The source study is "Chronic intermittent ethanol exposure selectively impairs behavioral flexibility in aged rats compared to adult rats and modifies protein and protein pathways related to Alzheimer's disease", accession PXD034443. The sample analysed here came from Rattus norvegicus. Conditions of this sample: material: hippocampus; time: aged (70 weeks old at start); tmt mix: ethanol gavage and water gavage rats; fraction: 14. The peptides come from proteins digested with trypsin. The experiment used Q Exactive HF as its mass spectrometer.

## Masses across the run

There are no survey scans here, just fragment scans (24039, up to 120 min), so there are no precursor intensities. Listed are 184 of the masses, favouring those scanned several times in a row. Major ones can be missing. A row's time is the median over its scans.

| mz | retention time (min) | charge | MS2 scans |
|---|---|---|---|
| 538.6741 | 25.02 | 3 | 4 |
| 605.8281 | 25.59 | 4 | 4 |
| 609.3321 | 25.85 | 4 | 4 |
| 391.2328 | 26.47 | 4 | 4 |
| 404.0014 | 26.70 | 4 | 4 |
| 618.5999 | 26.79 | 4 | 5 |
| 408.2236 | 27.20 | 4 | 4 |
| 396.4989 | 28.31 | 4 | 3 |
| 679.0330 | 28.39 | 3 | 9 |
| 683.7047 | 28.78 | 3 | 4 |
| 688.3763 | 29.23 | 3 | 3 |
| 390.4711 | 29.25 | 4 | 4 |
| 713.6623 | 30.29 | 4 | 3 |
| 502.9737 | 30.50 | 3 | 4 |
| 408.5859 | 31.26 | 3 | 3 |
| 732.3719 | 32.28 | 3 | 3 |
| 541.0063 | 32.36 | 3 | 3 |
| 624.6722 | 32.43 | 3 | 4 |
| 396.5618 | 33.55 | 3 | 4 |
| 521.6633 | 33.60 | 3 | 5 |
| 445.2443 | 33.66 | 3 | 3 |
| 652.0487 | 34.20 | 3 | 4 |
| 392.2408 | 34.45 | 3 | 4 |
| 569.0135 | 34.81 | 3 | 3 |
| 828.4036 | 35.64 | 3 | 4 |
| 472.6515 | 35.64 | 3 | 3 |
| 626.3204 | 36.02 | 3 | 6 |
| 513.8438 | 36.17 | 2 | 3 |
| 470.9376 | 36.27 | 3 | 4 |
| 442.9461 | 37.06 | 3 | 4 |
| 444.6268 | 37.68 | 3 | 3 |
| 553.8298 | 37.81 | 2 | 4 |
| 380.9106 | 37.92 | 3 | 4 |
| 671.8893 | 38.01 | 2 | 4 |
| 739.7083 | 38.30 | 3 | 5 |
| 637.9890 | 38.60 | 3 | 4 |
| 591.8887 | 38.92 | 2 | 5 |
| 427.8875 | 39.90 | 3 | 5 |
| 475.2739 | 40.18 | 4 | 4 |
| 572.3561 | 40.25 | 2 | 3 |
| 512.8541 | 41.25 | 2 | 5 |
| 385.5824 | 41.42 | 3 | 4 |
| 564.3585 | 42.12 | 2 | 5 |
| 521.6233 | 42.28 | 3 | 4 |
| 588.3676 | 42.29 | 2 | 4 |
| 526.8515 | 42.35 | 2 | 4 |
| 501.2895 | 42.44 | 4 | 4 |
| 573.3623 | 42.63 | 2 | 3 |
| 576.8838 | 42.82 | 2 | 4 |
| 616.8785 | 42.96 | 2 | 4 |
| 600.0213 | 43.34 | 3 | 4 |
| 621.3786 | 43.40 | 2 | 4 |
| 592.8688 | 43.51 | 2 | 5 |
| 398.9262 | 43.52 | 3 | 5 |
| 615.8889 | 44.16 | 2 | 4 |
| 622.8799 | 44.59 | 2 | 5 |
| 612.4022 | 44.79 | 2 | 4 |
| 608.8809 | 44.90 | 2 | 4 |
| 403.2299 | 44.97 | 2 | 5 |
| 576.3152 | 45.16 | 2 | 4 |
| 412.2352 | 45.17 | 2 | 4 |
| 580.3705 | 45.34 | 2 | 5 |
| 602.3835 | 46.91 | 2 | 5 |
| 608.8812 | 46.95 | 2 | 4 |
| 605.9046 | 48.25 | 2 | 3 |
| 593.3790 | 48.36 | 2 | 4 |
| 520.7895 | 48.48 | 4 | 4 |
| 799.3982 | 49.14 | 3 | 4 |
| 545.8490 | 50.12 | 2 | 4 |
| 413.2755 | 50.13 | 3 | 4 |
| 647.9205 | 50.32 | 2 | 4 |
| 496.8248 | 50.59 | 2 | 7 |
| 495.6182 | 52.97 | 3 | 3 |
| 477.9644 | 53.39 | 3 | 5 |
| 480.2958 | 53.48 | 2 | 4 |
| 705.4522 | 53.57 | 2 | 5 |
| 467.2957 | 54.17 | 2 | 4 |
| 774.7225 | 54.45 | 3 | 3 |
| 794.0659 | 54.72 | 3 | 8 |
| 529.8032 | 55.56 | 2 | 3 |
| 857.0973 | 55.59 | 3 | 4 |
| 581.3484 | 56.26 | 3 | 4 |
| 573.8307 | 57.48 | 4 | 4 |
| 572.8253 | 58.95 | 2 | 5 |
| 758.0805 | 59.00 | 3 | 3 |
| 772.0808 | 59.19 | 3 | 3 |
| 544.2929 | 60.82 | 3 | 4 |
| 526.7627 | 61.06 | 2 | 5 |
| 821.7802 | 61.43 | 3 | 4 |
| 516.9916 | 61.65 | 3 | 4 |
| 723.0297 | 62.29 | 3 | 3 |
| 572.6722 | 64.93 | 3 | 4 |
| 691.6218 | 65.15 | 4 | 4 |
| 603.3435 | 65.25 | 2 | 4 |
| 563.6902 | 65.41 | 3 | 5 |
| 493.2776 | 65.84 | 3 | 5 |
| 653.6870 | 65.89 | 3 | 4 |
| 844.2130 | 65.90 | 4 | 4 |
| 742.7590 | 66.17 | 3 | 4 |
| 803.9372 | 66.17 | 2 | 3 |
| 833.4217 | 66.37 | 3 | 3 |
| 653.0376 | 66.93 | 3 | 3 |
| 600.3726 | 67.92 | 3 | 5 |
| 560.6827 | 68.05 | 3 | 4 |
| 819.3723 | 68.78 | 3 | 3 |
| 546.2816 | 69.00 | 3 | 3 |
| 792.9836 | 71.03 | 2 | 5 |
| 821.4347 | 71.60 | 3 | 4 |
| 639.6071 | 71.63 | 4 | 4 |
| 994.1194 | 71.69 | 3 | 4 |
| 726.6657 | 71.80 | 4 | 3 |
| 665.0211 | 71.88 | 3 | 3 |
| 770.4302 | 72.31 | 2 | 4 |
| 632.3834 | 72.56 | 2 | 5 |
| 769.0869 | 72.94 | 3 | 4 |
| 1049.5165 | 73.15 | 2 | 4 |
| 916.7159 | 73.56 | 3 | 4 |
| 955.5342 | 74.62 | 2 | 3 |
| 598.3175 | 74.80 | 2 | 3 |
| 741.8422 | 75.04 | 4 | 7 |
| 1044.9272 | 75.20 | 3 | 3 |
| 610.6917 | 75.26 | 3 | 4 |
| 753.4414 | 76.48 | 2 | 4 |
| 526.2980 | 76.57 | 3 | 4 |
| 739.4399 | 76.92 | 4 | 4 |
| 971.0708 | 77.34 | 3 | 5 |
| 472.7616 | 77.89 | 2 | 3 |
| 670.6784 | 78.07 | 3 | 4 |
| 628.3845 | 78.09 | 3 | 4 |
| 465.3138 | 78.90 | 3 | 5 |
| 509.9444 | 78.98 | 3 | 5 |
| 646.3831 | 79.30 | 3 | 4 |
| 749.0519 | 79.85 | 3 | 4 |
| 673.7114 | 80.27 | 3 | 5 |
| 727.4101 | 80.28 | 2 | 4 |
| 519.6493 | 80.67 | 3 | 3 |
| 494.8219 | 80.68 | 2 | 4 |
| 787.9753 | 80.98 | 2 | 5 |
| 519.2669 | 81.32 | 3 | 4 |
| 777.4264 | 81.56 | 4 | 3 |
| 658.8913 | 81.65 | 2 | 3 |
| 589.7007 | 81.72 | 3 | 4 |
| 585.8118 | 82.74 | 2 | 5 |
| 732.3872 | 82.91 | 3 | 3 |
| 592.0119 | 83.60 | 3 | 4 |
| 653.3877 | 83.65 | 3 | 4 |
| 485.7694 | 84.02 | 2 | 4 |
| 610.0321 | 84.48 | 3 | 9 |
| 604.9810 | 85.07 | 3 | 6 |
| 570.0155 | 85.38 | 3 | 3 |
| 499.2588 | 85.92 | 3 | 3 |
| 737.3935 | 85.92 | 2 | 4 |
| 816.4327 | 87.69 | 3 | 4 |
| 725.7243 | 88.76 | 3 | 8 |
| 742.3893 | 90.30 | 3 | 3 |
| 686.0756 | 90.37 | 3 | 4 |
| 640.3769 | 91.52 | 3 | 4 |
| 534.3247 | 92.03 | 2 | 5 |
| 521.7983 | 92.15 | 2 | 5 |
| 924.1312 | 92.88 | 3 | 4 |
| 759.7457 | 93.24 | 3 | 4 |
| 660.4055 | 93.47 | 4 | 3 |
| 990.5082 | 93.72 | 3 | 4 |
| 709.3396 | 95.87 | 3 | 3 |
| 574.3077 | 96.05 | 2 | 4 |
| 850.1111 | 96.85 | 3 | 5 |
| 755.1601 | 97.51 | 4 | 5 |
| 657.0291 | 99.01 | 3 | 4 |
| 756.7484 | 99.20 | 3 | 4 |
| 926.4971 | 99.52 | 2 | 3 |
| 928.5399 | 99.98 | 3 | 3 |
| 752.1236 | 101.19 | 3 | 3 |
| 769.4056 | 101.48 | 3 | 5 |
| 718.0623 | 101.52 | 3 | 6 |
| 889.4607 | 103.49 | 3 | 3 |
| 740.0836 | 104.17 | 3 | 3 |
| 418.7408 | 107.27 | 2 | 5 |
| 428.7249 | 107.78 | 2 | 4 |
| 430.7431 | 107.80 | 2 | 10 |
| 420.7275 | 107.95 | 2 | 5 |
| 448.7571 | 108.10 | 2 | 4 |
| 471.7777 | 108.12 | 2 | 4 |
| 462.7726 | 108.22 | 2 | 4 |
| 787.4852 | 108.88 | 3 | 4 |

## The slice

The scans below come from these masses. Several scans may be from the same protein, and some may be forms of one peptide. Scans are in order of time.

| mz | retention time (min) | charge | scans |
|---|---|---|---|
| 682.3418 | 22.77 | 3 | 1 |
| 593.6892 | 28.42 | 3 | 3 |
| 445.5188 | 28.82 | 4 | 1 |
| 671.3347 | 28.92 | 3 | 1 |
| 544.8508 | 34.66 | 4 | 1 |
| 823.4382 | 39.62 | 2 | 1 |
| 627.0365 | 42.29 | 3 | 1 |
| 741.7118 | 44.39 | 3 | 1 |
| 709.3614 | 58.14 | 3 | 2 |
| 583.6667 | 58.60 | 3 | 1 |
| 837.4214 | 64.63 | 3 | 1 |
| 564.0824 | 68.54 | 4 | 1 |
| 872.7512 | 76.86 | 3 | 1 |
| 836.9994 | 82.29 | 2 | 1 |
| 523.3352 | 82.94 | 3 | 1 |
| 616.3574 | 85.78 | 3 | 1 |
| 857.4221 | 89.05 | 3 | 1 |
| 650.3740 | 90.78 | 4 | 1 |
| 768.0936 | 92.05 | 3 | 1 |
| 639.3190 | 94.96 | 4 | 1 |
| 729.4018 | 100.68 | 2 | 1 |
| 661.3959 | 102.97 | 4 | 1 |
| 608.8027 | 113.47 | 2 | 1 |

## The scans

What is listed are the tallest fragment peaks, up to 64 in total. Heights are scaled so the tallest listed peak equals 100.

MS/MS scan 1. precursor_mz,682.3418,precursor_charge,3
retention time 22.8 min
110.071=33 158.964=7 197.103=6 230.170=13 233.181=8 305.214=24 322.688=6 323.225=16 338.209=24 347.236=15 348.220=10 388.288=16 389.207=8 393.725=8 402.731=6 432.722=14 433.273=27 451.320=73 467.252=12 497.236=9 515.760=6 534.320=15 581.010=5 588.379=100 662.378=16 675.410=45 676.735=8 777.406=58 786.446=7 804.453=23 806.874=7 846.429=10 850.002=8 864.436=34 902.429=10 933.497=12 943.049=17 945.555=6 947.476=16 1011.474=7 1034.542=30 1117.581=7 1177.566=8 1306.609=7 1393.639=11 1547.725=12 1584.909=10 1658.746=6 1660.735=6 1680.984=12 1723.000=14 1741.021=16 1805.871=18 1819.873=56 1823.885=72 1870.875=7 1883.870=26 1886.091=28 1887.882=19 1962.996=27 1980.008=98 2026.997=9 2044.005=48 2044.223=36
Peak identities: 451.320 y1 +K[+304.2071] | 588.379 y2 +H | 675.410 y3 +S | 338.209 y3²⁺ | 804.453 y4 +E | 402.731 y4²⁺ | 933.497 y5 +E | 467.252 y5²⁺ | 1034.542 y6 +T | 806.874 y11²⁺ | 433.273 b1 +[+304.2071]-Q | 534.320 b2 +T | 662.378 b3 +Q | 777.406 b4 +D | 864.436 b5 +S | 1011.474 b6 +M[+15.9949] | 786.446 y4-H2O | 393.725 y4-H2O²⁺ | 1117.581 y7-CH4SO | 846.429 b5-H2O | 947.476 b6-CH4SO | 1177.566 b8-CH4SO | 1306.609 b9-CH4SO | 1393.639 b10-CH4SO | 110.071 H immonium | 305.214 cleaved tag
Top candidate: [+304.2071]-QTQDSM[+15.9949]TEESHK[+304.2071], very strong, 99%
Protein: SPARC-like protein 1 (Sparcl1, P24054)

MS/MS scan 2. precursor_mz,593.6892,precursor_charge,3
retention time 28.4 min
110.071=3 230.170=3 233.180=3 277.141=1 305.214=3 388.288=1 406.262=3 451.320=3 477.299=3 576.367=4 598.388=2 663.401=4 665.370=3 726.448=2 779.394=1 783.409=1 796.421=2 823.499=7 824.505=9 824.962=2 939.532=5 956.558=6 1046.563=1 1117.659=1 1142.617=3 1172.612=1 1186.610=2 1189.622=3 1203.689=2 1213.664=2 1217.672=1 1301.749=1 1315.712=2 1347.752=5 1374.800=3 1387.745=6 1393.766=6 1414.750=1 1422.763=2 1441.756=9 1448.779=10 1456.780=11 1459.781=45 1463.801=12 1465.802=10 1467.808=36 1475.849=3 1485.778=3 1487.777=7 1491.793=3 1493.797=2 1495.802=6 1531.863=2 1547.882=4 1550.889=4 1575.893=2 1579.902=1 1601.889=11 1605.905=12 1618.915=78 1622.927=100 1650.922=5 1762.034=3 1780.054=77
Peak identities: 451.320 y1 +K[+304.2071] | 598.388 y2 +F | 726.448 y4 +GA | 823.499 y5 +P | 1203.689 y8 +SHR | 406.262 b1 +[+304.2071]-T | 477.299 b2 +A | 576.367 b3 +V | 663.401 b4 +S | 956.558 b6 +HR | 939.532 b6-NH3 | 110.071 H immonium | 305.214 cleaved tag
Top candidate: [+304.2071]-TAVSHRPGAFK[+304.2071], strong, 90%
Protein: Myeloid-derived growth factor (Mydgf, A0A8I5ZTQ0)

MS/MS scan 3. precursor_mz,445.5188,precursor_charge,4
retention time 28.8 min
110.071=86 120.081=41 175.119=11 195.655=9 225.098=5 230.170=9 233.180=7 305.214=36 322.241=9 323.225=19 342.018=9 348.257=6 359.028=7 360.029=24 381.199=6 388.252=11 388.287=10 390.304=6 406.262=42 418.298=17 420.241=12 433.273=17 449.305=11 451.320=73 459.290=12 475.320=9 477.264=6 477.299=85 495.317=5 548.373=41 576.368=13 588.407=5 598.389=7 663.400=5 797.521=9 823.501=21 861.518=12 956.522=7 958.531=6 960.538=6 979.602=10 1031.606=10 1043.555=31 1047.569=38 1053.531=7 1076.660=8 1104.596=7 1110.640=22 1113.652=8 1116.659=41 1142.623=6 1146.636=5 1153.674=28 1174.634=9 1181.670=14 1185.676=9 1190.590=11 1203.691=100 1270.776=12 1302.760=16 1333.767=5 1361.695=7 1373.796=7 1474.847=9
Same neutral mass as scan 2, in a different charge state and at about the same time. The peaks in common include scan 2's b1, b2, b3, b4, y1, y2, y5 and y8.
Peak identities: 451.320 y1 +K[+304.2071] | 598.389 y2 +F | 823.501 y5 +PGA | 979.602 y6 +R | 1116.659 y7 +H | 1203.691 y8 +S | 1302.760 y9 +V | 1373.796 y10 +A | 406.262 b1 +[+304.2071]-T | 477.299 b2 +A | 576.368 b3 +V | 663.400 b4 +S | 1110.640 b8 | 1181.670 b9 +A | 1185.676 y8-H2O | 459.290 b2-H2O | 449.305 a2 | 548.373 a3 | 1153.674 a9 | 225.098 internal SH | 381.199 internal SHR | 110.071 H immonium | 120.081 F immonium | 305.214 cleaved tag
Top candidate: [+304.2071]-TAVSHRPGAFK[+304.2071], very strong, 99%
Protein: Myeloid-derived growth factor (Mydgf, A0A8I5ZTQ0)

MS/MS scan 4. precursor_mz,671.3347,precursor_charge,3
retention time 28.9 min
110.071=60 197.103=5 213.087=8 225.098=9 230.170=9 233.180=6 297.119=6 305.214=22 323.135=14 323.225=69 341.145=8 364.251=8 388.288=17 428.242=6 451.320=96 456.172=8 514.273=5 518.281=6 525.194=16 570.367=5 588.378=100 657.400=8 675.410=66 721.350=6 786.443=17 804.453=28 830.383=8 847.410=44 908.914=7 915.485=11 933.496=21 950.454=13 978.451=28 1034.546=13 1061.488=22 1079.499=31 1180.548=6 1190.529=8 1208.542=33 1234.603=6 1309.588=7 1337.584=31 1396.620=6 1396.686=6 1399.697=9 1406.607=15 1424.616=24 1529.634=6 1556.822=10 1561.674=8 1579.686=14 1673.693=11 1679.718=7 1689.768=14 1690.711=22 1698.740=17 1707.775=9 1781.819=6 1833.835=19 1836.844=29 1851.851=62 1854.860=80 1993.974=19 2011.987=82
Peak identities: 451.320 y1 +K[+304.2071] | 588.378 y2 +H | 675.410 y3 +S | 804.453 y4 +E | 933.496 y5 +E | 1034.546 y6 +T | 847.410 b5 | 978.451 b6 +M | 1079.499 b7 +T | 1208.542 b8 +E | 1337.584 b9 +E | 1424.616 b10 +S | 1561.674 b11 +H | 570.367 y2-H2O | 657.400 y3-H2O | 786.443 y4-H2O | 915.485 y5-H2O | 1234.603 y8-H2O | 830.383 b5-NH3 | 1061.488 b7-H2O | 1190.529 b8-H2O | 1406.607 b10-H2O | 950.454 a6 | 1180.548 a8 | 1309.588 a9 | 1396.620 a10 | 2011.987 precursor | 197.103 internal SH-CO | 225.098 internal SH | 110.071 H immonium | 305.214 cleaved tag
Top candidate: [+304.2071]-Q[-17.0265]TQDSMTEESHK[+304.2071], very weak, 35% / [+304.2071]-QTQ[-17.0265]DSMTEESHK[+304.2071], very weak, 35%
These differ only in where the modification sits.
Protein: SPARC-like protein 1 (Sparcl1, P24054), if the peptide is right

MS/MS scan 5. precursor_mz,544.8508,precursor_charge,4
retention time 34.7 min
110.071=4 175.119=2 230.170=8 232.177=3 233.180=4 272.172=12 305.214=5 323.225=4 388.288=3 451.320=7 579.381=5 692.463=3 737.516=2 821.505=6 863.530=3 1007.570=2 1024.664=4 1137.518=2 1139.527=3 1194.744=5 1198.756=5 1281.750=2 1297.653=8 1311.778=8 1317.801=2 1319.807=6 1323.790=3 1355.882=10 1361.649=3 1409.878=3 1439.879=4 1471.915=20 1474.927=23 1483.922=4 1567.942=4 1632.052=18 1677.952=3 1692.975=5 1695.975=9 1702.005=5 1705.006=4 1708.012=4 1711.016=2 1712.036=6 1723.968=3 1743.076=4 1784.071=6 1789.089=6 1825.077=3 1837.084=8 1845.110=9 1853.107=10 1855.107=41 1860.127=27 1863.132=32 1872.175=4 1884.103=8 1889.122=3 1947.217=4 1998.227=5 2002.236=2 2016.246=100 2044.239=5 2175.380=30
Peak identities: 451.320 y1 +K[+304.2071] | 579.381 y2 +Q | 692.463 y3 +L | 821.505 y4 +E | 1007.570 y6 +AD | 1439.879 y7 +K[+304.2071] | 737.516 b1 +[+304.2071]-K[+304.2071] | 1355.882 b4 +K[+304.2071]AD | 863.530 b7²⁺ +ELQ | 305.214 cleaved tag
Top candidate: [+304.2071]-K[+304.2071]K[+304.2071]ADELQK[+304.2071], strong, 90%
Protein: Nucleobindin-2 (Nucb2, Q9JI85)

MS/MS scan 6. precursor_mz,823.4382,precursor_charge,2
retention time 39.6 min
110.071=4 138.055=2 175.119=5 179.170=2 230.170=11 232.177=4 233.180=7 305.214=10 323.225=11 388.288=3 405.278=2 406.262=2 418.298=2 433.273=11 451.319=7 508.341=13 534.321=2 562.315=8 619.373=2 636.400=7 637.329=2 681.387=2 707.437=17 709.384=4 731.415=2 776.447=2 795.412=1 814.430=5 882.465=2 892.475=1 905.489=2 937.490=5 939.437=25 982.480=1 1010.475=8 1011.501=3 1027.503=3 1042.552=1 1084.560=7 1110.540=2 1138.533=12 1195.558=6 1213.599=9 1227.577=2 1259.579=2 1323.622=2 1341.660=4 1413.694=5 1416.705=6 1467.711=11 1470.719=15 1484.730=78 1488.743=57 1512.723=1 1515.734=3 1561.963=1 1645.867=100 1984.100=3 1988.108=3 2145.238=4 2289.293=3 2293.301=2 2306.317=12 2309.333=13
Peak identities: 451.319 y1 +K[+304.2071] | 508.341 y2 +G | 636.400 y3 +Q | 707.437 y4 +A | 937.490 y6 +DD | 1084.560 y7 +F | 1213.599 y8 +E | 433.273 b1 +[+304.2071]-Q | 562.315 b2 +E | 709.384 b3 +F | 939.437 b5 +DD | 1010.475 b6 +A | 1138.533 b7 +Q | 1195.558 b8 +G | 619.373 y3-NH3 | 405.278 a1 | 534.321 a2 | 681.387 a3 | 982.480 a6 | 1110.540 a7 | 814.430 precursor-H2O²⁺ | 1645.867 precursor | 305.214 cleaved tag
Top candidate: [+304.2071]-QEFDDAQGK[+304.2071], very strong, 99%
Protein: Utrophin (Utrn, G3V7L1)

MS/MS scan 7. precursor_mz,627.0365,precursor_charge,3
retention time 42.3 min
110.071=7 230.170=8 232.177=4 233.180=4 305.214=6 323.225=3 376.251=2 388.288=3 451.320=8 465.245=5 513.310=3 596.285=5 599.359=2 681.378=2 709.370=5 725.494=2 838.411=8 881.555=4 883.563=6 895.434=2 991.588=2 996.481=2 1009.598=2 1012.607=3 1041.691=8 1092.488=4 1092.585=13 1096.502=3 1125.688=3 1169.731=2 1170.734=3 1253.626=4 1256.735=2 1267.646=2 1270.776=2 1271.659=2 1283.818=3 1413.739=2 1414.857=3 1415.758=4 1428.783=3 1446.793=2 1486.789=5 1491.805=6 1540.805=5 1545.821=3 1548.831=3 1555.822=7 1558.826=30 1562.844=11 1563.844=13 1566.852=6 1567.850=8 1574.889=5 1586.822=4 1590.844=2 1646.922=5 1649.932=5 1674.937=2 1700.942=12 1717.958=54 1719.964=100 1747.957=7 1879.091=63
Peak identities: 451.320 y1 +K[+304.2071] | 1041.691 y4 +GTK[+304.2071] | 1170.734 y5 +E | 1283.818 y6 +L | 1414.857 y7 +M | 465.245 b1 +[+304.2071]-C[+57.0215] | 596.285 b2 +M | 709.370 b3 +L | 838.411 b4 +E | 895.434 b5 +G | 996.481 b6 +T | 1428.783 b7 +K[+304.2071] | 681.378 a3 | 1879.091 precursor | 305.214 cleaved tag
Top candidate: [+304.2071]-C[+57.0215]MLEGTK[+304.2071]K[+304.2071], strong, 90%
Protein: SPARC-like protein 1 (Sparcl1, P24054)

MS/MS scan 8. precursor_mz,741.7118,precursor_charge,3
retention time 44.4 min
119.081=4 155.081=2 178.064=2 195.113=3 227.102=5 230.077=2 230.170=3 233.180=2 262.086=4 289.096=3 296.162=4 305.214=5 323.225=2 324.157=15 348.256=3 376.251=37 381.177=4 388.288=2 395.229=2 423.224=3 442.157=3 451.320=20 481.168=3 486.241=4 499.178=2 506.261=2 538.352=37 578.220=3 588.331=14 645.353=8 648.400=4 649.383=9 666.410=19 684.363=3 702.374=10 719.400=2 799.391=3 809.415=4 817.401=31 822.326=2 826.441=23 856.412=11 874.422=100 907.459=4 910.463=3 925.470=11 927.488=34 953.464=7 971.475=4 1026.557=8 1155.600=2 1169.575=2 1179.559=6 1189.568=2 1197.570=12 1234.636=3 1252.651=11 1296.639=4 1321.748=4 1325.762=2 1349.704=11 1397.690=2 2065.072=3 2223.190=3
Peak identities: 451.320 y1 +K[+304.2071] | 538.352 y2 +S | 666.410 y3 +Q | 826.441 y4 +C[+57.0215] | 927.488 y5 +T | 1026.557 y6 +V | 1155.600 y7 +E | 1252.651 y8 +P | 1349.704 y9 +P | 376.251 b1 +[+304.2071]-A | 588.331 b3 +PD | 645.353 b4 +G | 702.374 b5 +G | 817.401 b6 +D | 874.422 b7 +G | 971.475 b8 +P | 1197.570 b10 +PE | 1296.639 b11 +V | 1397.690 b12 +T | 648.400 y3-H2O | 649.383 y3-NH3 | 809.415 y4-NH3 | 910.463 y5-NH3 | 1234.636 y8-H2O | 684.363 b5-H2O | 799.391 b6-H2O | 856.412 b7-H2O | 953.464 b8-H2O | 1179.559 b10-H2O | 348.256 a1 | 1169.575 a10 | 155.081 internal GP | 195.113 internal PP | 227.102 internal PE | 230.077 internal DGG | 262.086 internal TC[+57.0215] | 289.096 internal C[+57.0215]Q | 324.157 internal PPE | 381.177 internal GPPE | 423.224 internal PPEV | 442.157 internal PDGGD | 499.178 internal PDGGDG | 305.214 cleaved tag
Top candidate: [+304.2071]-APDGGDGPPEVTC[+57.0215]QSK[+304.2071], very strong, 99%
Protein: Serine/threonine-protein kinase LMTK2 (Lmtk2, D3ZBH5)

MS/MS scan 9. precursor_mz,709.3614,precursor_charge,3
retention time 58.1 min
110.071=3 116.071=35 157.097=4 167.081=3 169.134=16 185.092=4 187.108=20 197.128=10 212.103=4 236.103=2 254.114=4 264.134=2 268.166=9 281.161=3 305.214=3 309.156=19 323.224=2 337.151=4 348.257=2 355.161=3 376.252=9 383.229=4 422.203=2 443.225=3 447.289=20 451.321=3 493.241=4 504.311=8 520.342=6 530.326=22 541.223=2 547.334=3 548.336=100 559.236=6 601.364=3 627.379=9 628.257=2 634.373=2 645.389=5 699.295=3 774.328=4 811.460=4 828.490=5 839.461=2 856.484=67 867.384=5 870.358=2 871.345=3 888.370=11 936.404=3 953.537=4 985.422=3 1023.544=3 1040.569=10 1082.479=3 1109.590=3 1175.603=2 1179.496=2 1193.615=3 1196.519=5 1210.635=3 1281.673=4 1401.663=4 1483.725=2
Peak identities: 116.071 y1 +P | 187.108 y2 +A | 383.229 y4 +PV | 376.252 b1 +[+304.2071]-A | 447.289 b2 +A | 548.336 b3 +T | 645.389 b4 +P | 856.484 b6 +PN | 953.537 b7 +P | 1040.569 b8 +S | 268.166 y3-H2O | 530.326 b3-H2O | 627.379 b4-H2O | 839.461 b6-NH3 | 1023.544 b8-NH3 | 1109.590 b9-H2O | 1210.635 b10-H2O | 1281.673 b11-H2O | 1483.725 b13-H2O | 348.257 a1 | 520.342 a3 | 828.490 a6 | 157.097 internal PS-CO | 167.081 internal PS-H2O | 169.134 internal PV-CO | 185.092 internal PS | 197.128 internal PV | 212.103 internal PN | 309.156 internal PPN | 493.241 internal PPNPS | 559.236 internal PSSTAD | 305.214 cleaved tag
Top candidate: [+304.2071]-AATPPNPSSTADSAGNPVAP, very strong, 99%
Protein: BAG family molecular chaperone regulator 3 (Bag3, A6IA08)

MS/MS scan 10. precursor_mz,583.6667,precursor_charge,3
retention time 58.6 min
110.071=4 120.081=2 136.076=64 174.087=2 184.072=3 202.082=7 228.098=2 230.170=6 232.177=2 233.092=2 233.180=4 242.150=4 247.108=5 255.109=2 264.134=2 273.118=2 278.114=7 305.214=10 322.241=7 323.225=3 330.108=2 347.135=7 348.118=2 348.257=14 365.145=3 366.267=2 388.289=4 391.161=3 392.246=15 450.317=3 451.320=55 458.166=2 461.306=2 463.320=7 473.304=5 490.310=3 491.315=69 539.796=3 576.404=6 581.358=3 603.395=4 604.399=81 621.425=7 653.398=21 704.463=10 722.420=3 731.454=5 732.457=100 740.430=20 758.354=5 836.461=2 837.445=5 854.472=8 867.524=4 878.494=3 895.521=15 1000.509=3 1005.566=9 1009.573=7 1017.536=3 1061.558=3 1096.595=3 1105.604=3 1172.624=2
Peak identities: 451.320 y1 +K[+304.2071] | 653.398 y3 +AM | 740.430 y4 +S | 854.472 y5 +N | 1017.536 y6 +Y | 392.246 b1 +[+304.2071]-S | 491.315 b2 +V | 604.399 b3 +L | 732.457 b4 +Q | 895.521 b5 +Y | 1009.573 b6 +N | 1096.595 b7 +S | 722.420 y4-H2O | 836.461 y5-H2O | 837.445 y5-NH3 | 1000.509 y6-NH3 | 473.304 b2-H2O | 878.494 b5-NH3 | 463.320 a2 | 576.404 a3 | 704.463 a4 | 867.524 a5 | 174.087 internal NS-CO | 184.072 internal NS-H2O | 202.082 internal NS | 242.150 internal LQ | 255.109 internal NSA-H2O | 273.118 internal NSA | 278.114 internal YN | 347.135 internal YNS-H2O | 365.145 internal YNS | 136.076 Y immonium | 305.214 cleaved tag
Top candidate: [+304.2071]-SVLQYNSAMK[+304.2071], very strong, 99%
Protein: Phosphatidylinositol 4-kinase alpha (Pi4ka, O08662)

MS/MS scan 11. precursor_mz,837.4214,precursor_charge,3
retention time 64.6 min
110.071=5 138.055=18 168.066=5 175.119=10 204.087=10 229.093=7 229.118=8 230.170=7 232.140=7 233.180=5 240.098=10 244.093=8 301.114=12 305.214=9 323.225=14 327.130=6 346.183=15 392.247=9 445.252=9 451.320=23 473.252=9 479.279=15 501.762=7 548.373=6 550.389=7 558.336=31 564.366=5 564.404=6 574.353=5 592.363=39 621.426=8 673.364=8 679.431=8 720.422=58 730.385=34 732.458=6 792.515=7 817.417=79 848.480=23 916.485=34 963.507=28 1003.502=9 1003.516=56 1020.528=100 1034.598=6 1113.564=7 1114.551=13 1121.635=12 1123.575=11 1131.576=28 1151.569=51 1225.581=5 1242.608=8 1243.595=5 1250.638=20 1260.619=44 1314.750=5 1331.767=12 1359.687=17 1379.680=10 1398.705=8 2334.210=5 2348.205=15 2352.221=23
Peak identities: 175.119 y1 +R | 232.140 y2 +G | 346.183 y3 +N | 445.252 y4 +V | 558.336 y5 +L | 673.364 y6 +D | 730.385 y7 +G | 817.417 y8 +S | 916.485 y9 +V | 1003.516 y10 +S | 1131.576 y11 +Q | 1260.619 y12 +E | 1359.687 y13 +V | 392.247 b1 +[+304.2071]-S | 479.279 b2 +S | 592.363 b3 +L | 720.422 b4 +Q | 848.480 b5 +Q | 963.507 b6 +D | 1020.528 b7 +G | 1151.569 b8 +M | 1250.638 b9 +V | 1379.680 b10 +E | 1113.564 y11-H2O | 1114.551 y11-NH3 | 1242.608 y12-H2O | 1243.595 y12-NH3 | 574.353 b3-H2O | 1003.502 b7-NH3 | 564.366 a3 | 1123.575 a8 | 229.118 internal VE | 244.093 internal QD | 301.114 internal QDG | 305.214 cleaved tag
Top candidate: [+304.2071]-SSLQQDGMVEQSVSGDLVNGR, very strong, 99%
Protein: MICAL-like protein 1 (Micall1, D3ZQL6)

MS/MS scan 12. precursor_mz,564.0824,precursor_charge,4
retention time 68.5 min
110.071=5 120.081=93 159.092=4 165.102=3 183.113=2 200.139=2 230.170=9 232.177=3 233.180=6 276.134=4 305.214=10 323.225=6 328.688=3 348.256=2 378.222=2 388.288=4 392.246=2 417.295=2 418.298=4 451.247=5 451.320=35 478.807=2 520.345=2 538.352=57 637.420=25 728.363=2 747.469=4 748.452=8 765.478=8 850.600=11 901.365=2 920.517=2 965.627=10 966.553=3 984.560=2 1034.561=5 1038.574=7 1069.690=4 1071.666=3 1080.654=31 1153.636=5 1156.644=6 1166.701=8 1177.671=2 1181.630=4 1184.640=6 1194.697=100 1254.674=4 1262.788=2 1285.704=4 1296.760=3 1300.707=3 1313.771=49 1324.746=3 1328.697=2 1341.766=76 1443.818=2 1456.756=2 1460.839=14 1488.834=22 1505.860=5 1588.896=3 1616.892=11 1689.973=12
Peak identities: 451.320 y1 +K[+304.2071] | 538.352 y2 +S | 637.420 y3 +V | 765.478 y4 +Q | 418.298 b1 +[+304.2071]-L | 850.600 b2 +K[+304.2071] | 965.627 b3 +D | 1080.654 b4 +D | 1194.697 b5 +N | 1341.766 b6 +F | 1488.834 b7 +F | 1616.892 b8 +Q | 520.345 y2-H2O | 747.469 y4-H2O | 748.452 y4-NH3 | 1177.671 b5-NH3 | 1324.746 b6-NH3 | 1166.701 a5 | 1313.771 a6 | 1460.839 a7 | 1588.896 a8 | 276.134 internal FQ | 120.081 F immonium | 305.214 cleaved tag
Top candidate: [+304.2071]-LK[+304.2071]DDNFFQVSK[+304.2071], very strong, 99%
Protein: Riboflavin kinase (Rfk, F7FDV5)

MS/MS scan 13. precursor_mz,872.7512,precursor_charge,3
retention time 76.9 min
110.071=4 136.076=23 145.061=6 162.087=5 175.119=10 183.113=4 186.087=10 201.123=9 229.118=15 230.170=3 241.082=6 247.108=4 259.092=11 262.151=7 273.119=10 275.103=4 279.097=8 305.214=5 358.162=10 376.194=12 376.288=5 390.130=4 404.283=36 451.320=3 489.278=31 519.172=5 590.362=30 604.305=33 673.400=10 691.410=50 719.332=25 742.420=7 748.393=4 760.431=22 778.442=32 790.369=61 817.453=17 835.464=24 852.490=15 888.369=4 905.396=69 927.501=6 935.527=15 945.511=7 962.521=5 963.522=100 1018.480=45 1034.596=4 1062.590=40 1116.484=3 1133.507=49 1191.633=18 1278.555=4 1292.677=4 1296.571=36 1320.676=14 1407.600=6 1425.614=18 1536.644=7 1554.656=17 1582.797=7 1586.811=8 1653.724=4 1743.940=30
Peak identities: 175.119 y1 +R | 262.151 y2 +S | 376.194 y3 +N | 489.278 y4 +I | 604.305 y5 +D | 719.332 y6 +D | 790.369 y7 +A | 905.396 y8 +D | 1018.480 y9 +L | 1133.507 y10 +D | 1296.571 y11 +Y | 1425.614 y12 +E | 1554.656 y13 +E | 1653.724 y14 +V | 404.283 b1 +[+304.2071]-V | 590.362 b2 +W | 691.410 b3 +T | 778.442 b4 +S | 835.464 b5 +G | 963.522 b6 +Q | 1062.590 b7 +V | 1191.633 b8 +E | 1320.676 b9 +E | 888.369 y8-NH3 | 1116.484 y10-NH3 | 1278.555 y11-H2O | 1407.600 y12-H2O | 1536.644 y13-H2O | 673.400 b3-H2O | 760.431 b4-H2O | 817.453 b5-H2O | 945.511 b6-H2O | 376.288 a1 | 935.527 a6 | 1034.596 a7 | 1292.677 a9 | 145.061 internal SG | 186.087 internal GQ | 201.123 internal VE-CO | 229.118 internal VE | 241.082 internal EE-H2O | 259.092 internal EE | 273.119 internal SGQ | 279.097 internal YD | 358.162 internal VEE | 136.076 Y immonium | 305.214 cleaved tag
Top candidate: [+304.2071]-VWTSGQVEEYDLDADDINSR, very strong, 99%
Protein: Aquaporin-1 (Aqp1, P29975)

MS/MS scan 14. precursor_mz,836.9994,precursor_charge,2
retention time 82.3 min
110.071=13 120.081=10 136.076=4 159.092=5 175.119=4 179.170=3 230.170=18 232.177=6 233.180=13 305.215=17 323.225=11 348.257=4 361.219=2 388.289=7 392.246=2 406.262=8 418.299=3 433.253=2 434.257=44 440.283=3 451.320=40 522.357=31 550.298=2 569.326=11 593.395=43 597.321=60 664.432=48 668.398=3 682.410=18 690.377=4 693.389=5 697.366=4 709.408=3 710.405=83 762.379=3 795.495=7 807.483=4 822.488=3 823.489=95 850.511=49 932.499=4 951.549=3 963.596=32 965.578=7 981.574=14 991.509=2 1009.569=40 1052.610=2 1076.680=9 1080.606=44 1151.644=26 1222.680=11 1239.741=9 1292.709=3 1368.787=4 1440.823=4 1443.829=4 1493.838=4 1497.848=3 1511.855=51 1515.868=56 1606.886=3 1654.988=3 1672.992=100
Peak identities: 451.320 y1 +K[+304.2071] | 522.357 y2 +A | 593.395 y3 +A | 664.432 y4 +A | 850.511 y5 +W | 963.596 y6 +L | 1076.680 y7 +I | 1239.741 y8 +Y | 434.257 b1 +[+304.2071]-E | 597.321 b2 +Y | 710.405 b3 +I | 823.489 b4 +L | 1009.569 b5 +W | 1080.606 b6 +A | 1151.644 b7 +A | 1222.680 b8 +A | 406.262 a1 | 569.326 a2 | 682.410 a3 | 795.495 a4 | 981.574 a5 | 1052.610 a6 | 1672.992 precursor | 136.076 Y immonium | 159.092 W immonium | 305.215 cleaved tag
Top candidate: [+304.2071]-EYILWAAAK[+304.2071], very strong, 99%
Protein: Phosphatidylinositol 4-kinase alpha (Pi4ka, O08662)

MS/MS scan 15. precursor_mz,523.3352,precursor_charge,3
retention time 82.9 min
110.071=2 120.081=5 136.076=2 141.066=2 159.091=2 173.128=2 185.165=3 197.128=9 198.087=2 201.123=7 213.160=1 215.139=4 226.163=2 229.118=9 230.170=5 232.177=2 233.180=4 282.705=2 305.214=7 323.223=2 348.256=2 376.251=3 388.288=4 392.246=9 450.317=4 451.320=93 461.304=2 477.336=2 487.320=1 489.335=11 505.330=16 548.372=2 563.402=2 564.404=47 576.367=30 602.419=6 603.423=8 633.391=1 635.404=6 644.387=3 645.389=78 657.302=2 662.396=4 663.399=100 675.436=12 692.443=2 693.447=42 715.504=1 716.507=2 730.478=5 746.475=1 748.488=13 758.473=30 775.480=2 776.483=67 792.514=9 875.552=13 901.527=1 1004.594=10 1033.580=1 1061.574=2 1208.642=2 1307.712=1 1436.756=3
Peak identities: 451.320 y1 +K[+304.2071] | 226.163 y1²⁺ | 564.404 y2 +I | 282.705 y2²⁺ | 693.447 y3 +E | 792.514 y4 +V | 392.246 b1 +[+304.2071]-S | 505.330 b2 +L | 576.367 b3 +A | 663.399 b4 +S | 776.483 b5 +L | 875.552 b6 +V | 1004.594 b7 +E | 675.436 y3-H2O | 487.320 b2-H2O | 645.389 b4-H2O | 758.473 b5-H2O | 477.336 a2 | 548.372 a3 | 635.404 a4 | 748.488 a5 | 173.128 internal SL-CO | 185.165 internal LV-CO | 201.123 internal SL | 213.160 internal LV | 229.118 internal VE | 305.214 cleaved tag
Top candidate: [+304.2071]-SLASLVEIK[+304.2071], very strong, 99%
Protein: Kinesin-like protein KIF21B (Kif21b, F1M5N7)

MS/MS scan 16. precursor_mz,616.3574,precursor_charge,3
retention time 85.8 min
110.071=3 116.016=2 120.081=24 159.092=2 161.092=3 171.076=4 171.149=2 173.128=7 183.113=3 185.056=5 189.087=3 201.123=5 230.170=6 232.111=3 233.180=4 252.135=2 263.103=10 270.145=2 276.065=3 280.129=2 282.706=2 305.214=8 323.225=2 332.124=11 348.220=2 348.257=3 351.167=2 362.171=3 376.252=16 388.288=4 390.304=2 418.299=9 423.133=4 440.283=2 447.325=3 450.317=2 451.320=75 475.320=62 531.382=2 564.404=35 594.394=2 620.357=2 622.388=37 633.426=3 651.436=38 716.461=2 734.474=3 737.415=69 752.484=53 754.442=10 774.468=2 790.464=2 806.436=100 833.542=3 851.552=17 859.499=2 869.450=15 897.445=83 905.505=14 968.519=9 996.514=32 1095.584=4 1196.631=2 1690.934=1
Peak identities: 451.320 y1 +K[+304.2071] | 564.404 y2 +L | 282.706 y2²⁺ | 651.436 y3 +S | 752.484 y4 +T | 851.552 y5 +V | 376.252 b1 +[+304.2071]-A | 475.320 b2 +V | 622.388 b3 +F | 737.415 b4 +D | 897.445 b5 +C[+57.0215] | 996.514 b6 +V | 1095.584 b7 +V | 1196.631 b8 +T | 633.426 y3-H2O | 734.474 y4-H2O | 833.542 y5-H2O | 348.257 a1 | 447.325 a2 | 594.394 a3 | 869.450 a5 | 968.519 a6 | 161.092 internal TS-CO | 171.076 internal TS-H2O | 173.128 internal VT-CO | 183.113 internal VT-H2O | 189.087 internal TS | 201.123 internal VT | 263.103 internal FD | 276.065 internal DC[+57.0215] | 362.171 internal VFD | 423.133 internal FDC[+57.0215] | 120.081 F immonium | 305.214 cleaved tag
Top candidate: [+304.2071]-AVFDC[+57.0215]VVTSLK[+304.2071], very strong, 99%
Protein: Voltage-dependent R-type calcium channel subunit alpha-1E (Cacna1e, Q07652)

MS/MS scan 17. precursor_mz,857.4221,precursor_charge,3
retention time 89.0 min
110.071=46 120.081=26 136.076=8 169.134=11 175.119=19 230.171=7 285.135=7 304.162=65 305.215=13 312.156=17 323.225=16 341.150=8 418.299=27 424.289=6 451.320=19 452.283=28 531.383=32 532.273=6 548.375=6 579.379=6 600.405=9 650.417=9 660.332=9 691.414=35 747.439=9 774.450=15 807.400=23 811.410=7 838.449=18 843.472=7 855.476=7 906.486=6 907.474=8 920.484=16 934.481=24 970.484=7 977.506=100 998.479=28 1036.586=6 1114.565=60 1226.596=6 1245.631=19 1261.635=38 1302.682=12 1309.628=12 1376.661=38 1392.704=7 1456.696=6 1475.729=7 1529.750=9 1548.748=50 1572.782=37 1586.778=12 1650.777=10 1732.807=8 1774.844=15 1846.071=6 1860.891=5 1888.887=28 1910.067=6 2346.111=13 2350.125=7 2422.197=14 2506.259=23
Peak identities: 175.119 y1 +R | 304.162 y2 +E | 532.273 y4 +LD | 660.332 y5 +Q | 807.400 y6 +F | 920.484 y7 +I | 977.506 y8 +G | 1114.565 y9 +H | 1261.635 y10 +F | 1376.661 y11 +D | 1475.729 y12 +V | 1572.782 y13 +P | 1732.807 y14 +C[+57.0215] | 418.299 b1 +[+304.2071]-L | 531.383 b2 +L | 691.414 b3 +C[+57.0215] | 838.449 b4 +M[+15.9949] | 998.479 b5 +C[+57.0215] | 1309.628 b8 +PVD | 1456.696 b9 +F | 1650.777 b11 +HG | 774.450 b4-CH4SO | 934.481 b5-CH4SO | 1245.631 b8-CH4SO | 1392.704 b9-CH4SO | 1529.750 b10-CH4SO | 1586.778 b11-CH4SO | 970.484 a5 | 285.135 internal FH | 312.156 internal PVD | 110.071 H immonium | 120.081 F immonium | 305.215 cleaved tag
Top candidate: [+304.2071]-LLC[+57.0215]M[+15.9949]C[+57.0215]PVDFHGIFQLDER, very strong, 99%
Protein: Phosphatidylinositol 4-kinase alpha (Pi4ka, O08662)

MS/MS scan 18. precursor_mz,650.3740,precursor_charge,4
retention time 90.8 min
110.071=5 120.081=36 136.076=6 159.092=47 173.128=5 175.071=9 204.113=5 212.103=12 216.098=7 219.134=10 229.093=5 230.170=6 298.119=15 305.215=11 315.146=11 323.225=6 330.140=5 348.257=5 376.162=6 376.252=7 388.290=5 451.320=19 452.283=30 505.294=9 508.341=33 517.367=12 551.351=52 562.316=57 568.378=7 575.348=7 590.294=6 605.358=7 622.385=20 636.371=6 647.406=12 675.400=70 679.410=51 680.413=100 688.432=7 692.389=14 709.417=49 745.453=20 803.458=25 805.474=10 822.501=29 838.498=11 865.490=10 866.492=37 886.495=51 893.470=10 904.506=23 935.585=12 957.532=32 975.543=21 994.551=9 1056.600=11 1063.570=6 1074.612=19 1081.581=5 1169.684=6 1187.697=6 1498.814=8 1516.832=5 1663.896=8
Peak identities: 451.320 y1 +K[+304.2071] | 508.341 y2 +G | 622.385 y3 +N | 709.417 y4 +S | 822.501 y5 +L | 935.585 y6 +L | 376.252 b1 +[+304.2071]-A | 505.294 b2 +E | 562.316 b3 +G | 675.400 b4 +L | 803.458 b5 +Q | 904.506 b6 +T | 975.543 b7 +A | 1074.612 b8 +V | 1187.697 b9 +L | 1516.832 b12 +TNN | 1663.896 b13 +F | 605.358 y3-NH3 | 692.389 y4-NH3 | 805.474 y5-NH3 | 886.495 b6-H2O | 957.532 b7-H2O | 1056.600 b8-H2O | 1169.684 b9-H2O | 1498.814 b12-H2O | 348.257 a1 | 647.406 a4 | 216.098 internal TN | 229.093 internal NN | 330.140 internal TNN | 376.162 internal NNF | 120.081 F immonium | 305.215 cleaved tag
Top candidate: [+304.2071]-AEGLQTAVLTNNFLLSNGK[+304.2071], very strong, 99%
Protein: Acyl-CoA dehydrogenase family, member 10 (Acad10, A0ABZ3NNP8)

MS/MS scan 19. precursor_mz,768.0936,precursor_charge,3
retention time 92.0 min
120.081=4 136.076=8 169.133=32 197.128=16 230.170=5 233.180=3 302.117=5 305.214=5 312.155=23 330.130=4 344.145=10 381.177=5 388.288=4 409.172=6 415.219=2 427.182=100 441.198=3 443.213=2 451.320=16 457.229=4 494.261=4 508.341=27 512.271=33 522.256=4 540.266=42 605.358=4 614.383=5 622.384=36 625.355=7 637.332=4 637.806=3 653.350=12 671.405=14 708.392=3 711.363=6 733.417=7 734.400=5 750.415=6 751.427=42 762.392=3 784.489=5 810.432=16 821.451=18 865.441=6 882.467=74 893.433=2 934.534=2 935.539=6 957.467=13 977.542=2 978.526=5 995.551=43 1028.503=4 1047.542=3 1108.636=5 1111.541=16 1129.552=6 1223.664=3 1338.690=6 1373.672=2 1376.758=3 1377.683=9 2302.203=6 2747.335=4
Peak identities: 451.320 y1 +K[+304.2071] | 614.383 y2 +Y | 671.405 y3 +G | 784.489 y4 +L | 711.363 b3 +[+304.2071]-YNE | 810.432 b4 +V | 957.467 b5 +M[+15.9949] | 1028.503 b6 +A | 1129.552 b7 +T | 1111.541 b7-H2O | 136.076 Y immonium | 305.214 cleaved tag
Top candidate: [+304.2071]-YNEVM[+15.9949]ATYLLLGYK[+304.2071], strong, 90%
Protein: Serine/threonine-protein kinase MARK2 (Mark2, O08679)

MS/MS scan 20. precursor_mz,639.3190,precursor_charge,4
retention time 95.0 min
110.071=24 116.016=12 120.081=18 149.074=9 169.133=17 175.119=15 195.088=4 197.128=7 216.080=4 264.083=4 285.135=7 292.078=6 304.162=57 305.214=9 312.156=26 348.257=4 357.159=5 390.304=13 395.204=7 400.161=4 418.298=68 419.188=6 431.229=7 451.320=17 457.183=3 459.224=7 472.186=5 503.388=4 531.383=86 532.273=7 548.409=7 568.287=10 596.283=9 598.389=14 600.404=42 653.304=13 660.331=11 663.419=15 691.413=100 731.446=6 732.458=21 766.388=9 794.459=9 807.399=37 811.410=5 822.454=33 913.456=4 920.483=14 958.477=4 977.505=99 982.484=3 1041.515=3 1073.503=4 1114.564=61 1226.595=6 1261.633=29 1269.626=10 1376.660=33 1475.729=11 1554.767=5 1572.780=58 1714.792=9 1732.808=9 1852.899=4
Relative to scan 17, the neutral mass is about 16.00 Da lighter. Shared peaks include that scan's y7, y8, y9, y10, y11, y12, y13 and y14. Moved by the same mass: scan 17's b4 to 822.454, b5 to 982.484.
Peak identities: 175.119 y1 +R | 304.162 y2 +E | 419.188 y3 +D | 532.273 y4 +L | 660.331 y5 +Q | 807.399 y6 +F | 920.483 y7 +I | 977.505 y8 +G | 1114.564 y9 +H | 1261.633 y10 +F | 1376.660 y11 +D | 1475.729 y12 +V | 1572.780 y13 +P | 1732.808 y14 +C[+57.0215] | 418.298 b1 +[+304.2071]-L | 531.383 b2 +L | 691.413 b3 +C[+57.0215] | 822.454 b4 +M | 982.484 b5 +C[+57.0215] | 1554.767 y13-H2O | 1714.792 y14-H2O | 390.304 a1 | 503.388 a2 | 663.419 a3 | 794.459 a4 | 169.133 internal PV-CO | 195.088 internal HG | 197.128 internal PV | 264.083 internal C[+57.0215]M-CO | 285.135 internal FH | 292.078 internal C[+57.0215]M | 312.156 internal PVD | 357.159 internal C[+57.0215]PV | 400.161 internal DFH | 457.183 internal DFHG | 459.224 internal PVDF | 472.186 internal C[+57.0215]PVD | 596.283 internal PVDFH | 653.304 internal PVDFHG | 110.071 H immonium | 120.081 F immonium | 305.214 cleaved tag
Top candidate: [+304.2071]-LLC[+57.0215]MC[+57.0215]PVDFHGIFQLDER, very strong, 99%
Protein: Phosphatidylinositol 4-kinase alpha (Pi4ka, O08662)

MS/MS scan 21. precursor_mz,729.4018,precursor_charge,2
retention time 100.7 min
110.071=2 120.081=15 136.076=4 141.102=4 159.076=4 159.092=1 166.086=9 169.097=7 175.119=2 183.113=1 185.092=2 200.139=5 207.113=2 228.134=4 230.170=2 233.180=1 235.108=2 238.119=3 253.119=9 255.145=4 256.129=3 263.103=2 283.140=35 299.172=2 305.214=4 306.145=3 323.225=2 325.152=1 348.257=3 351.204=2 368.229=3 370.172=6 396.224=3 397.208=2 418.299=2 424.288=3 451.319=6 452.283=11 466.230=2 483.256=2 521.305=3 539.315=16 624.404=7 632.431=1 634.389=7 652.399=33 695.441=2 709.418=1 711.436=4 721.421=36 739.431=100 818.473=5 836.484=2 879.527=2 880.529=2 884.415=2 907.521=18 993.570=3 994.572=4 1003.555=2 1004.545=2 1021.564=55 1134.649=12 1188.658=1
Peak identities: 166.086 y1 +F | 253.119 y2 +S | 452.283 b1 +[+304.2071]-F | 539.315 b2 +S | 652.399 b3 +I | 739.431 b4 +S | 836.484 b5 +P | 907.521 b6 +A | 1021.564 b7 +N | 1134.649 b8 +I | 235.108 y2-H2O | 306.145 y3-H2O | 521.305 b2-H2O | 634.389 b3-H2O | 721.421 b4-H2O | 818.473 b5-H2O | 1003.555 b7-H2O | 1004.545 b7-NH3 | 1188.658 b9-NH3 | 424.288 a1 | 624.404 a3 | 711.436 a4 | 879.527 a6 | 993.570 a7 | 141.102 internal PA-CO | 159.076 internal AS | 169.097 internal PA | 185.092 internal SP | 200.139 internal NI-CO | 228.134 internal NI | 238.119 internal SPA-H2O | 256.129 internal SPA | 283.140 internal PAN | 299.172 internal ANI | 370.172 internal SPAN | 396.224 internal PANI | 120.081 F immonium | 305.214 cleaved tag | 880.529 a6 isotope
Top candidate: [+304.2071]-FSISPANIASF, very strong, 99%
Protein: Serine/threonine-protein kinase LMTK2 (Lmtk2, D3ZBH5)

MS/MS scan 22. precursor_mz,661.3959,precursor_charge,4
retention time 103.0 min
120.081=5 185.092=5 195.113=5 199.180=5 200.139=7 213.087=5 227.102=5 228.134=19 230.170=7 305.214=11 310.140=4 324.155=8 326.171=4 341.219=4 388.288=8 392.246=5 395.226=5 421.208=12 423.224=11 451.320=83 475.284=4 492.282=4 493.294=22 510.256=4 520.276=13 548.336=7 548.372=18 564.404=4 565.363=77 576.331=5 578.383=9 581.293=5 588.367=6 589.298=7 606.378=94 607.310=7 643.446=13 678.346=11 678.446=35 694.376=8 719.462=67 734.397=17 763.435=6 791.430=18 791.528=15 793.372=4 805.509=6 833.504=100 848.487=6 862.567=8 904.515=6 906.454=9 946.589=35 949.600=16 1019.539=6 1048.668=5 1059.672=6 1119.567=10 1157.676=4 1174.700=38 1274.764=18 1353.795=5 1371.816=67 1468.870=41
Peak identities: 451.320 y1 +K[+304.2071] | 565.363 y2 +N | 678.446 y3 +I | 791.528 y4 +L | 862.567 y5 +A | 949.600 y6 +S | 1048.668 y7 +V | 1274.764 y9 +PE | 1371.816 y10 +P | 1468.870 y11 +P | 392.246 b1 +[+304.2071]-S | 493.294 b2 +T | 606.378 b3 +I | 719.462 b4 +I | 833.504 b5 +N | 946.589 b6 +L | 1059.672 b7 +L | 1174.700 b8 +D | 548.336 y2-NH3 | 1353.795 y10-H2O | 475.284 b2-H2O | 588.367 b3-H2O | 1157.676 b8-NH3 | 578.383 a3 | 805.509 a5 | 185.092 internal DP-CO | 195.113 internal PP | 200.139 internal IN-CO | 213.087 internal DP | 227.102 internal PE | 228.134 internal IN | 310.140 internal DPP | 324.155 internal PPE | 326.171 internal LDP | 341.219 internal IIN | 421.208 internal PPPE | 423.224 internal LDPP | 510.256 internal PPEVS | 520.276 internal PPPEV | 581.293 internal PPEVSA | 607.310 internal PPPEVS | 305.214 cleaved tag
Top candidate: [+304.2071]-STIINLLDPPPEVSALINK[+304.2071], very strong, 99%
Protein: Phosphatidylinositol 4-kinase alpha (Pi4ka, O08662)

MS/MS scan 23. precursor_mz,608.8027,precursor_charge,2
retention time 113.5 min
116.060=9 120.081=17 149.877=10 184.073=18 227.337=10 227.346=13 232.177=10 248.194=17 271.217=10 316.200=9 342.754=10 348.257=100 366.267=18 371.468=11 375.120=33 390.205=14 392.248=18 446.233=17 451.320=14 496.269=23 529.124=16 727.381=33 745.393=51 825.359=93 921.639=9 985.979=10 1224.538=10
Peak identities: nothing assigned
Top candidate: no peptide assigned

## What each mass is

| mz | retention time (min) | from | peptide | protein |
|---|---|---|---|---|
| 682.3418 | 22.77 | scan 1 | [+304.2071]-QTQDSM[+15.9949]TEESHK[+304.2071] | Sparcl1 |
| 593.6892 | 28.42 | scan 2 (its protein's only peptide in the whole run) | [+304.2071]-TAVSHRPGAFK[+304.2071] | Mydgf (rests on one peptide) |
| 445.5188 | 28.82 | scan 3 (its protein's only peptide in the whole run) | [+304.2071]-TAVSHRPGAFK[+304.2071] | Mydgf (rests on one peptide) |
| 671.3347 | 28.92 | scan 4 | [+304.2071]-Q[-17.0265]TQDSMTEESHK[+304.2071] (only a guess) | Sparcl1, if the peptide is right |
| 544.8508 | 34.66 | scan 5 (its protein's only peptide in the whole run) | [+304.2071]-K[+304.2071]K[+304.2071]ADELQK[+304.2071] | Nucb2 (rests on one peptide) |
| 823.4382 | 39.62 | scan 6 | [+304.2071]-QEFDDAQGK[+304.2071] | Utrn |
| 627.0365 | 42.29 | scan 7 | [+304.2071]-C[+57.0215]MLEGTK[+304.2071]K[+304.2071] | Sparcl1 |
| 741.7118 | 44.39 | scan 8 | [+304.2071]-APDGGDGPPEVTC[+57.0215]QSK[+304.2071] | Lmtk2 |
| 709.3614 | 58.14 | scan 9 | [+304.2071]-AATPPNPSSTADSAGNPVAP | Bag3 |
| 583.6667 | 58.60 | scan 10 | [+304.2071]-SVLQYNSAMK[+304.2071] | Pi4ka |
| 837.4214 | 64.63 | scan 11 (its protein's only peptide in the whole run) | [+304.2071]-SSLQQDGMVEQSVSGDLVNGR | Micall1 (rests on one peptide) |
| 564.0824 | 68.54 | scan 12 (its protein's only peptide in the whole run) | [+304.2071]-LK[+304.2071]DDNFFQVSK[+304.2071] | Rfk (rests on one peptide) |
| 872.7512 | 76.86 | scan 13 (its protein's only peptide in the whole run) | [+304.2071]-VWTSGQVEEYDLDADDINSR | Aqp1 (rests on one peptide) |
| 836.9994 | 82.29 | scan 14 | [+304.2071]-EYILWAAAK[+304.2071] | Pi4ka |
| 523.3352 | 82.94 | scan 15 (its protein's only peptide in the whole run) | [+304.2071]-SLASLVEIK[+304.2071] | Kif21b (rests on one peptide) |
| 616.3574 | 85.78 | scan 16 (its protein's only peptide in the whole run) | [+304.2071]-AVFDC[+57.0215]VVTSLK[+304.2071] | Cacna1e (rests on one peptide) |
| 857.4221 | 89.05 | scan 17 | [+304.2071]-LLC[+57.0215]M[+15.9949]C[+57.0215]PVDFHGIFQLDER | Pi4ka |
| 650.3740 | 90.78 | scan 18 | [+304.2071]-AEGLQTAVLTNNFLLSNGK[+304.2071] | Acad10 |
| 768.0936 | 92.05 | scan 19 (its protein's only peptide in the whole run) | [+304.2071]-YNEVM[+15.9949]ATYLLLGYK[+304.2071] | Mark2 (rests on one peptide) |
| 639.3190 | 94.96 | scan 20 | [+304.2071]-LLC[+57.0215]MC[+57.0215]PVDFHGIFQLDER | Pi4ka |
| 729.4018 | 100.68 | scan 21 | [+304.2071]-FSISPANIASF | Lmtk2 |
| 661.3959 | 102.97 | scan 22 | [+304.2071]-STIINLLDPPPEVSALINK[+304.2071] | Pi4ka |
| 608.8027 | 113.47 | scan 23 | not assigned | - |

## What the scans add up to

- Scans 1 and 7: 2 peptides of SPARC-like protein 1 (Sparcl1, P24054). These scans cover residues 169-180 and 460-467 of its 634 residues. Scan 4 may belong here too.
- Scans 8 and 21: 2 peptides of Serine/threonine-protein kinase LMTK2 (Lmtk2, D3ZBH5). These scans cover residues 855-870 and 1599-1609 of its 1631 residues.
- Scans 10, 14, 17, 20 and 22: 4 peptides of Phosphatidylinositol 4-kinase alpha (Pi4ka, O08662). These scans cover residues 50-67, 837-846, 860-878 and 1665-1673 of its 2096 residues.